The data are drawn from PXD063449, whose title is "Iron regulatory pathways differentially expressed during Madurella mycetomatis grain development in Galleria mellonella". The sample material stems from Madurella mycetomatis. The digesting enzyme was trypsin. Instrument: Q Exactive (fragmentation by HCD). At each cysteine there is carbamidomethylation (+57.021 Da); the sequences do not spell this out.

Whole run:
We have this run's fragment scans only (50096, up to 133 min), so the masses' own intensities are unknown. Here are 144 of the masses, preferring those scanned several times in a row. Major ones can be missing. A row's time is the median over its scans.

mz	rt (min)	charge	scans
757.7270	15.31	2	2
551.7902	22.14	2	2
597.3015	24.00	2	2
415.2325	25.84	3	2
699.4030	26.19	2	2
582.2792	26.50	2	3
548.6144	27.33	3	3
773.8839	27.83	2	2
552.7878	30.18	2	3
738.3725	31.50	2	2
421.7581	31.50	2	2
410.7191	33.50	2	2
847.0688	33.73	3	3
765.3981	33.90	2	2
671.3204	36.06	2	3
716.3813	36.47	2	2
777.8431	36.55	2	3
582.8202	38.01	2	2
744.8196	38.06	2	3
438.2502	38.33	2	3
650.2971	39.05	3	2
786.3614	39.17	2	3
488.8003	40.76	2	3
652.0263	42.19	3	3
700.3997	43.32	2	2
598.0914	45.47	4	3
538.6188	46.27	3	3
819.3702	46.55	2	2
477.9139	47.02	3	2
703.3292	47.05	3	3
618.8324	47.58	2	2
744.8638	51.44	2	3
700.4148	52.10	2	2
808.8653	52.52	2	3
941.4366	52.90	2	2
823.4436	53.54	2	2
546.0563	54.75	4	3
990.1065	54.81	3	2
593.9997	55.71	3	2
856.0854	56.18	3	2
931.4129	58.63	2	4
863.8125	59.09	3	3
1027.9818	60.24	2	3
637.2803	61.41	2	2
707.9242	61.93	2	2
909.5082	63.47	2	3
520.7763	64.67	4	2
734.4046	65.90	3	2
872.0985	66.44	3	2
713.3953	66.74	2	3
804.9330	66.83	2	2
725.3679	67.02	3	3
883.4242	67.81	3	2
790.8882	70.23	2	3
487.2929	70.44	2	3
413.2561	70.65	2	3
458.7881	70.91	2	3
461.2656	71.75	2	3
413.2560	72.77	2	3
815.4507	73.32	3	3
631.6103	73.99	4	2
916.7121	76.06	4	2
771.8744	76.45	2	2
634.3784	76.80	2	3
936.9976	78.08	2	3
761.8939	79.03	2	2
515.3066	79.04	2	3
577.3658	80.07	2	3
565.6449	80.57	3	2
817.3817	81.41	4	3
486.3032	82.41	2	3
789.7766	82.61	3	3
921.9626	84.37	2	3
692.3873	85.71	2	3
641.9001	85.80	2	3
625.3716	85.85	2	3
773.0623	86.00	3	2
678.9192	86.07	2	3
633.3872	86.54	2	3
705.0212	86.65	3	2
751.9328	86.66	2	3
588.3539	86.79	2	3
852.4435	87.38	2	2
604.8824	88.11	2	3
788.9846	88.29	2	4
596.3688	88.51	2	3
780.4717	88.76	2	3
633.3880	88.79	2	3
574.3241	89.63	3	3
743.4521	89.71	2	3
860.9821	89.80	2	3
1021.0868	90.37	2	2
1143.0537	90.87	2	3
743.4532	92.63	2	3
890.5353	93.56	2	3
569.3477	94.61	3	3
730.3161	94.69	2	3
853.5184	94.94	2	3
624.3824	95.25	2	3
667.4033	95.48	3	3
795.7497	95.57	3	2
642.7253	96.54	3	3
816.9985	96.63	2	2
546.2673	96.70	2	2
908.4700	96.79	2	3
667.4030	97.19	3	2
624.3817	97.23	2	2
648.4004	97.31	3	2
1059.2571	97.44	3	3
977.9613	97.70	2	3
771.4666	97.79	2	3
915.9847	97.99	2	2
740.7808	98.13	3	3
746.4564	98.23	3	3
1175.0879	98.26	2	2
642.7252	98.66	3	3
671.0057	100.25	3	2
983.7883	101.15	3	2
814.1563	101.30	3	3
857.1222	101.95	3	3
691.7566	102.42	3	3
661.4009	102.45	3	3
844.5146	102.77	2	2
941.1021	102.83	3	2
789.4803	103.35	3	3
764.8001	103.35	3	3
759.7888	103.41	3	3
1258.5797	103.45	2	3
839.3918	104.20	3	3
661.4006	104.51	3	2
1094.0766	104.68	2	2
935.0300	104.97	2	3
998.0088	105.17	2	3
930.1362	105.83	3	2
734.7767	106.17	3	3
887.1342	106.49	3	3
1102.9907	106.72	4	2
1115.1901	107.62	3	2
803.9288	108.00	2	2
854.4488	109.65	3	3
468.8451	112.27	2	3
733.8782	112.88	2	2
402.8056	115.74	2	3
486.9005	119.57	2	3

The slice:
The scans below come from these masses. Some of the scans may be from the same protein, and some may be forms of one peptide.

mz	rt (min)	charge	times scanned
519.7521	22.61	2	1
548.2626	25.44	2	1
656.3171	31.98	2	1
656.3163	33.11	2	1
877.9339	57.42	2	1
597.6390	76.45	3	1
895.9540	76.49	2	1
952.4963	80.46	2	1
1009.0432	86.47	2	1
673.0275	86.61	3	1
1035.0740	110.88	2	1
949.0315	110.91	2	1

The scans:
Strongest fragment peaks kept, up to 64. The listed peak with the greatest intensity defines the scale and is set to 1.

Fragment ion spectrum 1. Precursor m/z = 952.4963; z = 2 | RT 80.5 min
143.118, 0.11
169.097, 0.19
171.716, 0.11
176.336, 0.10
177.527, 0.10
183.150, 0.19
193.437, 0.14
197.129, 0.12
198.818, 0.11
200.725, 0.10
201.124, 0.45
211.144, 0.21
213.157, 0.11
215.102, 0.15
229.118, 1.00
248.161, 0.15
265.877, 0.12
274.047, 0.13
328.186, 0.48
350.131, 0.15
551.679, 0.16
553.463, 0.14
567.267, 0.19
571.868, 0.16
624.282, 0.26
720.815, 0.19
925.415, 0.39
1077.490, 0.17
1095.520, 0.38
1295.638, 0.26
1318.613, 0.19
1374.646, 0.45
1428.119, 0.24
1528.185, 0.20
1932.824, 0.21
Ranking:
1. LDVAPLSLGIETAGGMMTK 0.90
From: Heat shock 70 kDa protein (MMYC01_202034, A0A175WDC7)
Explained peaks: y2 = 248.161, y5 = 567.267, y6 = 624.282, y9 = 925.415, y11 = 1095.520, y13 = 1295.638, b2 = 229.118, b3 = 328.186, a2 = 201.124, internal AP = 169.097, internal PL-CO = 183.150, internal PL = 211.144, internal DV = 215.102

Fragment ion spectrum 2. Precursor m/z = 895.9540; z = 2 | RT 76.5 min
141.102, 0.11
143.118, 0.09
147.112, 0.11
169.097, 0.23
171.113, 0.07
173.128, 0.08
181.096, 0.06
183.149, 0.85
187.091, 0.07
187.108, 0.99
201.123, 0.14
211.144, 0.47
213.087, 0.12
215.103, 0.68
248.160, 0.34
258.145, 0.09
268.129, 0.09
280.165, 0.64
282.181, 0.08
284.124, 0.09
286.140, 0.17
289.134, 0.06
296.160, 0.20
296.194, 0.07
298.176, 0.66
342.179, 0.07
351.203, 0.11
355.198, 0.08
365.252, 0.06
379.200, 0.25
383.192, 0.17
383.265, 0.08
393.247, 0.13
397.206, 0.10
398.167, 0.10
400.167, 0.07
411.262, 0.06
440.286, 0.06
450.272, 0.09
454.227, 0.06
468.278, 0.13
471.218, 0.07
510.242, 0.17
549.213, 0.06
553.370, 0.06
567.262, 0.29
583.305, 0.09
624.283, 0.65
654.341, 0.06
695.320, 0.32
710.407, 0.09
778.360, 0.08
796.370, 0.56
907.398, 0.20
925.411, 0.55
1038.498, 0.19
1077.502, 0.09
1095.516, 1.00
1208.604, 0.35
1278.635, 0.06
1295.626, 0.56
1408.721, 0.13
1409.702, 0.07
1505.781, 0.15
Compared with scan 1, the neutral mass is about 113.08 Da lighter. Shared peaks include scan 1's y2, y5, y6, y9, y11 and y13. Shifted by that mass: that scan's b3 to 215.103 (b2 here).
Ranking:
1. DVAPLSLGIETAGGMMTK 0.99
From: Heat shock 70 kDa protein (MMYC01_202034, A0A175WDC7)
Explained peaks: y1 = 147.112, y2 = 248.160, y3 = 379.200, y4 = 510.242, y5 = 567.262, y6 = 624.283, y7 = 695.320, y8 = 796.370, y9 = 925.411, y10 = 1038.498, y11 = 1095.516, y12 = 1208.604, y13 = 1295.626, y14 = 1408.721, y15 = 1505.781, b2 = 215.103, b3 = 286.140, b4 = 383.192, b6 = 583.305, y8-H2O = 778.360, y9-H2O = 907.398, y11-H2O = 1077.502, b3-H2O = 268.129, a2 = 187.108, a3 = 258.145, a4 = 355.198, internal AP-CO = 141.102, internal VA-CO = 143.118, internal AP = 169.097, internal VA = 171.113, internal LS-CO = 173.128, internal PL-CO = 183.149, internal LS = 201.123, internal PL = 211.144, internal PLS-H2O = 280.165, internal APL = 282.181, internal PLS = 298.176, internal PLSL = 411.262, internal PLSLG = 468.278

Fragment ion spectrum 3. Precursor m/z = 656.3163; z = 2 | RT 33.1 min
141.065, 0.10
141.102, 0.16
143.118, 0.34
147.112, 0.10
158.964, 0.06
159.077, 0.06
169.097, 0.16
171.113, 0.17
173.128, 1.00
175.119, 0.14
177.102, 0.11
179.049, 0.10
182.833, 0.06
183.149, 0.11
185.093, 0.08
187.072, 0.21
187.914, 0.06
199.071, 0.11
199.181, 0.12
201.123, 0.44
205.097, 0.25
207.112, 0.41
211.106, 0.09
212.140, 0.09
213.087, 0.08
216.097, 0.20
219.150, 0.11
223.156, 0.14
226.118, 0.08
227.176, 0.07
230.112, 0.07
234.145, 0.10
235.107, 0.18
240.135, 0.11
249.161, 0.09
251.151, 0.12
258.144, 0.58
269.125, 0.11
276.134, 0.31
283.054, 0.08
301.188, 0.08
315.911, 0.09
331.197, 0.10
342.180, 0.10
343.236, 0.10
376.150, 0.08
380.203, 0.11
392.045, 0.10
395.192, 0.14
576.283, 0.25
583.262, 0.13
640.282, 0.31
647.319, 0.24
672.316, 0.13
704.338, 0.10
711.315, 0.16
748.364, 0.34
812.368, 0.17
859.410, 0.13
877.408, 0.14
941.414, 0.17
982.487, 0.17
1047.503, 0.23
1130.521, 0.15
Ranking:
1. SLGIETAGGMM[Oxidation]TK 0.85
2. SLGIETAGGM[Oxidation]MTK 0.10
From: Heat shock 70 kDa protein (MMYC01_202034, A0A175WDC7)
Explained peaks (top candidate): y1 = 147.112, y3 = 395.192, y5 = 583.262, y6 = 640.282, y7 = 711.315, y8 = 812.368, y9 = 941.414, b2 = 201.123, b3 = 258.144, y3-CH4SO = 331.197, y6-CH4SO = 576.283, y8-CH4SO = 748.364, y9-CH4SO = 877.408, b3-H2O = 240.135, a2 = 173.128, p-H2O^2+ = 647.319, internal TAG = 230.112

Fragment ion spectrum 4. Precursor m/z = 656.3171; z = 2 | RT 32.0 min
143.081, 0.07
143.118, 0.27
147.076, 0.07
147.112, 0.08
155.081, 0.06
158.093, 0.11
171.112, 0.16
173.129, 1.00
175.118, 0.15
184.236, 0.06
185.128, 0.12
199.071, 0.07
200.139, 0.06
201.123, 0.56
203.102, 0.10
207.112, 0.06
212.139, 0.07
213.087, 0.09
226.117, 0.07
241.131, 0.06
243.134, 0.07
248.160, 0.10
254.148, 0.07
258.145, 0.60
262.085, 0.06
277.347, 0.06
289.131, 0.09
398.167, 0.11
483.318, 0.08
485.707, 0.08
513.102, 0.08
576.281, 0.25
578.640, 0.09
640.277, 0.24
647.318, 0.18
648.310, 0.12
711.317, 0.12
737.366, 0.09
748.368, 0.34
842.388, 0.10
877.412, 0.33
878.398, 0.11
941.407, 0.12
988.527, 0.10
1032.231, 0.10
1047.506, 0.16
Same precursor as scan 3. Shared peaks include scan 3's b2, b3, y1, y6, y7 and y9.
Ranking:
1. SLGIETAGGMM[Oxidation]TK 0.60
2. SLGIETAGGM[Oxidation]MTK 0.35
From: Heat shock 70 kDa protein (MMYC01_202034, A0A175WDC7)
Explained peaks (top candidate): y1 = 147.112, y2 = 248.160, y6 = 640.277, y7 = 711.317, y9 = 941.407, b2 = 201.123, b3 = 258.145, y6-CH4SO = 576.281, y8-CH4SO = 748.368, y9-CH4SO = 877.412, a2 = 173.129, p-H2O^2+ = 647.318, internal LG-CO = 143.118, internal LG = 171.112, internal IE = 243.134

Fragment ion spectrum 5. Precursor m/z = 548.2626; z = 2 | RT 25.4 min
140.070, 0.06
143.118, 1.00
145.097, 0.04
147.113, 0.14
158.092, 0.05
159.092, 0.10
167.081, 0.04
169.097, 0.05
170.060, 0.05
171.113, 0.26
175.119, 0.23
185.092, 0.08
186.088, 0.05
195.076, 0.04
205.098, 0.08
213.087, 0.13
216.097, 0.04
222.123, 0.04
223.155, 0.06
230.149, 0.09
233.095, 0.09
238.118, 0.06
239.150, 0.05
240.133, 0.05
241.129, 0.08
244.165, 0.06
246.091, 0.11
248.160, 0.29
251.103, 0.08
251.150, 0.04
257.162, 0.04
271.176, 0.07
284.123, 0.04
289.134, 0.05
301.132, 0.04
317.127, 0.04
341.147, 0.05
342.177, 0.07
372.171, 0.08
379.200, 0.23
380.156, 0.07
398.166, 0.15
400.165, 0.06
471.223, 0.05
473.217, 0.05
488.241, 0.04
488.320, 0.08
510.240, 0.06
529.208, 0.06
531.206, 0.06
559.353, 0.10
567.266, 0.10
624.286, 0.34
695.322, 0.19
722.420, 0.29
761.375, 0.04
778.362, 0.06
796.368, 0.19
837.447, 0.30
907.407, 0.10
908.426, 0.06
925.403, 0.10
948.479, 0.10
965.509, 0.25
Compared with scan 2, the neutral mass is about 695.38 Da lighter. Shared peaks include scan 2's y2, y3, y4, y5, y6, y7, y8 and y9.
Ranking:
1. GIETAGGMMTK 0.99
From: Heat shock 70 kDa protein (MMYC01_202034, A0A175WDC7)
Explained peaks: y1 = 147.113, y2 = 248.160, y3 = 379.200, y4 = 510.240, y5 = 567.266, y6 = 624.286, y7 = 695.322, y8 = 796.368, y9 = 925.403, b2 = 171.113, y2-H2O = 230.149, y8-H2O = 778.362, y9-H2O = 907.407, a2 = 143.118, internal AGG = 186.088, internal MT-CO = 205.098, internal MT = 233.095, internal GGM = 246.091, internal AGGM = 317.127

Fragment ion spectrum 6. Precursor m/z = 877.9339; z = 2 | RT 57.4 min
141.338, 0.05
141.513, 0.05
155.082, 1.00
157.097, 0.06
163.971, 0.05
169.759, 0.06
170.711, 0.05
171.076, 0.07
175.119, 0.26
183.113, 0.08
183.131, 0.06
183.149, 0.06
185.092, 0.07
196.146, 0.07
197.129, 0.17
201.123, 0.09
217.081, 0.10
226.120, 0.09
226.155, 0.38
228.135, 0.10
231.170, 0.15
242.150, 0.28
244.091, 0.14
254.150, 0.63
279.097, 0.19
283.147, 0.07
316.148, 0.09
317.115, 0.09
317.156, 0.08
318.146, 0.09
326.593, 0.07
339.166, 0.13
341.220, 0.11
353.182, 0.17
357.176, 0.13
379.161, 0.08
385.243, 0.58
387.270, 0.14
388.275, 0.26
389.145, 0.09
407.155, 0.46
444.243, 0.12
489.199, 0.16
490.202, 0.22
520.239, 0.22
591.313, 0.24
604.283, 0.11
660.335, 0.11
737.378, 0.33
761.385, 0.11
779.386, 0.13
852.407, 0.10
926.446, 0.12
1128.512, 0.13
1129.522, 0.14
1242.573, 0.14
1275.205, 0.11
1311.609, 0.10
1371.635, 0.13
Ranking:
1. KSEVFSTFSDNQPGVL 0.99
From: Heat shock 70 kDa protein (MMYC01_202034, A0A175WDC7)
Explained peaks: y2 = 231.170, y4 = 385.243, y12 = 1311.609, b4 = 444.243, b5 = 591.313, b7 = 779.386, b8 = 926.446, b10 = 1128.512, b11 = 1242.573, b6-H2O = 660.335, b7-H2O = 761.385, internal PGV = 254.150, internal SEV = 316.148, b10 isotope = 1129.522

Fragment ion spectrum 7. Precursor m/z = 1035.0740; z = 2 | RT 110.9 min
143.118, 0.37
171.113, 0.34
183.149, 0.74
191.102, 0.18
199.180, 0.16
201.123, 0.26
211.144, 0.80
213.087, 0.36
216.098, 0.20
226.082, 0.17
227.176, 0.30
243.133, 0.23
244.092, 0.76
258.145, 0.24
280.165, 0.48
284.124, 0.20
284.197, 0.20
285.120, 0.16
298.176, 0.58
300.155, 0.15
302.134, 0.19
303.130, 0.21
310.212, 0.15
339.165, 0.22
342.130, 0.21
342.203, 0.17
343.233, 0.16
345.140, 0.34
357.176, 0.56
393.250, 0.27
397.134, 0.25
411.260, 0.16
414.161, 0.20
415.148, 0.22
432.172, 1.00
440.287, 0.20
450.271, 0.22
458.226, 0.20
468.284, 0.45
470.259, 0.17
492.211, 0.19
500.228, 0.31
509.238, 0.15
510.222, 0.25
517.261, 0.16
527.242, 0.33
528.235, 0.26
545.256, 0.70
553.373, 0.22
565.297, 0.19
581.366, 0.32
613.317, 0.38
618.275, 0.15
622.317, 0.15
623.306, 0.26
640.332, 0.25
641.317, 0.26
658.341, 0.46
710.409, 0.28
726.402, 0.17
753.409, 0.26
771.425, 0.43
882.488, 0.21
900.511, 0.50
Ranking:
1. STNEILLLDVAPLSLGIETA 0.90
From: Heat shock 70 kDa protein (MMYC01_202034, A0A175WDC7)
Explained peaks: y2 = 191.102, y9 = 900.511, b3 = 303.130, b4 = 432.172, b5 = 545.256, b6 = 658.341, b7 = 771.425, y3-H2O = 302.134, y9-H2O = 882.488, b3-H2O = 285.120, b4-H2O = 414.161, b4-NH3 = 415.148, b5-H2O = 527.242, b5-NH3 = 528.235, b6-H2O = 640.332, b6-NH3 = 641.317, b7-H2O = 753.409, a5 = 517.261, internal SLG = 258.145, internal PLS-H2O = 280.165, internal LGI = 284.197, internal PLS = 298.176, internal GIE = 300.155, internal NEI-H2O = 339.165, internal LLD = 342.203, internal TNE = 345.140, internal NEI = 357.176, internal PLSL = 411.260, internal TNEI = 458.226, internal PLSLG = 468.284, internal NEIL = 470.259, internal PLSLGI = 581.366

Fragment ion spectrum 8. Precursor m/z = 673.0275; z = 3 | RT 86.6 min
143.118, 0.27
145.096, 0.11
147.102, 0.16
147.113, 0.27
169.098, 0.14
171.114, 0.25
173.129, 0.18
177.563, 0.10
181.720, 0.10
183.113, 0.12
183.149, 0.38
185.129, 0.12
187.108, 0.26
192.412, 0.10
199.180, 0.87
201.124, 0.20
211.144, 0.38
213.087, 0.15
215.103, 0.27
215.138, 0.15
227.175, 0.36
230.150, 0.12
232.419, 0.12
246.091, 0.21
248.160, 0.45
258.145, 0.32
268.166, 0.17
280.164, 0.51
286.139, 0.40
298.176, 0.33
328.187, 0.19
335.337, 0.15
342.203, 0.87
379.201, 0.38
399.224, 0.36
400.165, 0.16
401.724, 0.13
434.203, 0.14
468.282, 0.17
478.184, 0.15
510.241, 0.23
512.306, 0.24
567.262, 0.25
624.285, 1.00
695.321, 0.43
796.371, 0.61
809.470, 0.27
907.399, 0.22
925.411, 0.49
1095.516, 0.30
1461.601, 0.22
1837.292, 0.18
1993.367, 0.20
Relative to scan 1, the neutral mass is about 113.08 Da heavier. The peaks in common include scan 1's y2, y5, y6, y9 and y11. Shifted by that mass: scan 1's b2 to 342.203 (b3 here).
Ranking:
1. LLDVAPLSLGIETAGGMMTK 0.99
From: Heat shock 70 kDa protein (MMYC01_202034, A0A175WDC7)
Explained peaks: y1 = 147.113, y2 = 248.160, y3 = 379.201, y4 = 510.241, y5 = 567.262, y6 = 624.285, y7 = 695.321, y8 = 796.371, y9 = 925.411, y11 = 1095.516, b2 = 227.175, b3 = 342.203, b5 = 512.306, b8 = 809.470, y2-H2O = 230.150, y9-H2O = 907.399, a2 = 199.180, internal VA-CO = 143.118, internal AP = 169.098, internal VA = 171.114, internal LS-CO = 173.129, internal LS-H2O = 183.113, internal PL-CO = 183.149, internal DV-CO = 187.108, internal LS = 201.124, internal PL = 211.144, internal DV = 215.103, internal GGM = 246.091, internal SLG = 258.145, internal VAP = 268.166, internal PLS-H2O = 280.164, internal DVA = 286.139, internal PLS = 298.176, internal LDV = 328.187, internal LDVA = 399.224, internal PLSLG = 468.282

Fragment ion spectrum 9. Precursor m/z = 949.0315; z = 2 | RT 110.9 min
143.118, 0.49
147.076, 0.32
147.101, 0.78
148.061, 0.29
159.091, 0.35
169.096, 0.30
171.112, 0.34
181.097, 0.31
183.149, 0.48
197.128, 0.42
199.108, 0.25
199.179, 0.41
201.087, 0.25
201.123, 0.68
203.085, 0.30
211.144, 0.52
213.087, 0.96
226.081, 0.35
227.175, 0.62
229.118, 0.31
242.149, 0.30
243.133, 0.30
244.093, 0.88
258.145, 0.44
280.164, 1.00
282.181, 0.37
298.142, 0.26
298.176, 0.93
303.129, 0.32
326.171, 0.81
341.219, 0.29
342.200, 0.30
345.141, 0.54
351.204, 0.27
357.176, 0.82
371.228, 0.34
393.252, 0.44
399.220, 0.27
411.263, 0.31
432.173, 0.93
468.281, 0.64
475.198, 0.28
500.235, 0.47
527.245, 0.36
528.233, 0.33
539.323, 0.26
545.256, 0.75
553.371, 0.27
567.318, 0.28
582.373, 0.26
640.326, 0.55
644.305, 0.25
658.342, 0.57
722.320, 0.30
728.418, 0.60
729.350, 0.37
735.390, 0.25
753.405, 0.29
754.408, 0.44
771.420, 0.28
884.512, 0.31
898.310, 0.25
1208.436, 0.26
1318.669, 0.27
Against scan 7, this peptide measures about 172.08 Da lighter. Recurring here: that scan's b3, b4, b5, b6 and b7. Moved by the same mass: that scan's y9 to 728.418 (y7 here).
Ranking:
1. STNEILLLDVAPLSLGIE 0.90
From: Heat shock 70 kDa protein (MMYC01_202034, A0A175WDC7)
Explained peaks: y1 = 148.061, y7 = 728.418, b3 = 303.129, b4 = 432.173, b5 = 545.256, b6 = 658.342, b7 = 771.420, b8 = 884.512, y2-H2O = 243.133, b5-H2O = 527.245, b5-NH3 = 528.233, b6-H2O = 640.326, b7-H2O = 753.405, b7-NH3 = 754.408, internal SLG = 258.145, internal PLS-H2O = 280.164, internal APL = 282.181, internal PLS = 298.176, internal LLD = 342.200, internal TNE = 345.141, internal NEI = 357.176, internal LSLG = 371.228, internal PLSL = 411.263, internal PLSLG = 468.281

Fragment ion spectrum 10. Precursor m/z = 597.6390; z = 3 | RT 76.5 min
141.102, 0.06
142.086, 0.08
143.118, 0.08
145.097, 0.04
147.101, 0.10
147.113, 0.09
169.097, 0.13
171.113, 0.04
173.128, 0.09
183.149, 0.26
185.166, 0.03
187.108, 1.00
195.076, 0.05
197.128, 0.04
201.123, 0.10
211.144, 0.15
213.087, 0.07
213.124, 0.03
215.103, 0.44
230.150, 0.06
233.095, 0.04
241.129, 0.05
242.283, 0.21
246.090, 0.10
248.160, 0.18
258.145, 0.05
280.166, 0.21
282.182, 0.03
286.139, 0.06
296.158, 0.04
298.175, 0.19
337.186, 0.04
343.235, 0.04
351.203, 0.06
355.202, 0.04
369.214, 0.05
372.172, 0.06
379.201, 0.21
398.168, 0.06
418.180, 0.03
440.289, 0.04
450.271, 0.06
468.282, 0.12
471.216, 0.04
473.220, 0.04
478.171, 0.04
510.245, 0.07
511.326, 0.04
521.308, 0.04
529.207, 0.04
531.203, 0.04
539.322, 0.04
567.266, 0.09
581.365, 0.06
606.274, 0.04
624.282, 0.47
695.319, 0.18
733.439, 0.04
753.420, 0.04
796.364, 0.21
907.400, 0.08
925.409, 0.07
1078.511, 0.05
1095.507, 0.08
Same neutral mass as scan 2, at another charge and at about the same time. Recurring here: scan 2's y3, y4, y5, y6, y7, y8, y9 and y11.
Ranking:
1. DVAPLSLGIETAGGMMTK 0.99
From: Heat shock 70 kDa protein (MMYC01_202034, A0A175WDC7)
Explained peaks: y1 = 147.113, y2 = 248.160, y3 = 379.201, y4 = 510.245, y5 = 567.266, y6 = 624.282, y7 = 695.319, y8 = 796.364, y9 = 925.409, y11 = 1095.507, b2 = 215.103, b3 = 286.139, b8 = 753.420, y2-H2O = 230.150, y6-H2O = 606.274, y9-H2O = 907.400, a2 = 187.108, a3 = 258.145, internal AP-CO = 141.102, internal VA-CO = 143.118, internal AP = 169.097, internal VA = 171.113, internal LS-CO = 173.128, internal PL-CO = 183.149, internal LS = 201.123, internal PL = 211.144, internal MT = 233.095, internal GGM = 246.090, internal PLS-H2O = 280.166, internal APL = 282.182, internal PLS = 298.175, internal APLS = 369.214, internal PLSLG = 468.282, internal PLSLGI = 581.365

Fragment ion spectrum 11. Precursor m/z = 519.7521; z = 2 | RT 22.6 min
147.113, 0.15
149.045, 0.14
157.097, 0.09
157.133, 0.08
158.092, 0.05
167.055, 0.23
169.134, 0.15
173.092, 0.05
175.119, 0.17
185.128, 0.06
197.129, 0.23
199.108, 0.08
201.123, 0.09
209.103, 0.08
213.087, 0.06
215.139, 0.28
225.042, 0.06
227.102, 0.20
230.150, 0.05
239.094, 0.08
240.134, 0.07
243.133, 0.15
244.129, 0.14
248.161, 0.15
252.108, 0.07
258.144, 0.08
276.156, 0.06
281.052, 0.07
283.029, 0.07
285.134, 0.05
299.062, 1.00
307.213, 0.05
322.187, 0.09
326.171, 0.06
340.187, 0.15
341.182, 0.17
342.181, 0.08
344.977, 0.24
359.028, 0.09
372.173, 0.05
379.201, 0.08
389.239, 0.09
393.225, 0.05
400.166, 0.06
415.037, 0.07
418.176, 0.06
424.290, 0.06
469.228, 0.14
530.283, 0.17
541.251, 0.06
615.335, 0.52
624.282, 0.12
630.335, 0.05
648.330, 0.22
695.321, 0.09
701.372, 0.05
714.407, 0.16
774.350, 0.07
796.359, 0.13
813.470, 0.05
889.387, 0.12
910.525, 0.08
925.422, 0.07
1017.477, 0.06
Compared with scan 5, this peptide measures about 57.02 Da lighter. Recurring here: that scan's y1, y2, y3, y6, y7, y8 and y9.
Ranking:
1. IETAGGMMTK 0.99
From: Heat shock 70 kDa protein (MMYC01_202034, A0A175WDC7)
Explained peaks: y1 = 147.113, y2 = 248.161, y3 = 379.201, y6 = 624.282, y7 = 695.321, y8 = 796.359, y9 = 925.422, b2 = 243.133, y2-H2O = 230.150, b3-H2O = 326.171, a2 = 215.139

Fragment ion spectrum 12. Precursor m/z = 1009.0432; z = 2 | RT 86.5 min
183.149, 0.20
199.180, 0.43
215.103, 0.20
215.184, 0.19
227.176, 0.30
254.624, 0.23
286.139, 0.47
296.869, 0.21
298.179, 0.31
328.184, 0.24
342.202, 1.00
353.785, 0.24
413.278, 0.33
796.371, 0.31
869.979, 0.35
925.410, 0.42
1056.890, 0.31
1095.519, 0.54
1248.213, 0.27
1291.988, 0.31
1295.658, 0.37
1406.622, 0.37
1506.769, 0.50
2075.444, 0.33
Same neutral mass as scan 8, at another charge and at about the same time. Shared peaks include that scan's b2, b3, y8, y9 and y11.
Ranking:
1. LLDVAPLSLGIETAGGMMTK 0.90
From: Heat shock 70 kDa protein (MMYC01_202034, A0A175WDC7)
Explained peaks: y8 = 796.371, y9 = 925.410, y11 = 1095.519, b2 = 227.176, b3 = 342.202, a2 = 199.180, internal DVA = 286.139, internal PLS = 298.179

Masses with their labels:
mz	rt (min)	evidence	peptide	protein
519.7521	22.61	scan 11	IETAGGMMTK	Heat shock 70 kDa protein (A0A175WDC7)
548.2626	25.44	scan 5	GIETAGGMMTK	Heat shock 70 kDa protein (A0A175WDC7)
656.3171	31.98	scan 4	SLGIETAGGMM[Oxidation]TK (site uncertain)	Heat shock 70 kDa protein (A0A175WDC7)
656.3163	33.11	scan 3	SLGIETAGGMM[Oxidation]TK (site uncertain)	Heat shock 70 kDa protein (A0A175WDC7)
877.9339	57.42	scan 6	KSEVFSTFSDNQPGVL	Heat shock 70 kDa protein (A0A175WDC7)
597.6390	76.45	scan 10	DVAPLSLGIETAGGMMTK	Heat shock 70 kDa protein (A0A175WDC7)
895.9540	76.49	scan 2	DVAPLSLGIETAGGMMTK	Heat shock 70 kDa protein (A0A175WDC7)
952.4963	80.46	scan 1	LDVAPLSLGIETAGGMMTK	Heat shock 70 kDa protein (A0A175WDC7)
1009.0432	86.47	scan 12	LLDVAPLSLGIETAGGMMTK	Heat shock 70 kDa protein (A0A175WDC7)
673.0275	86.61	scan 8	LLDVAPLSLGIETAGGMMTK	Heat shock 70 kDa protein (A0A175WDC7)
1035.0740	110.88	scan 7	STNEILLLDVAPLSLGIETA	Heat shock 70 kDa protein (A0A175WDC7)
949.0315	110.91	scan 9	STNEILLLDVAPLSLGIE	Heat shock 70 kDa protein (A0A175WDC7)

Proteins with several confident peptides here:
- Scans 1, 2, 3, 4, 5, 6, 7, 8, 9, 10, 11 and 12: 9 peptides of Heat shock 70 kDa protein (MMYC01_202034, A0A175WDC7). These scans cover residues 376-401 and 413-428 of its 639 residues.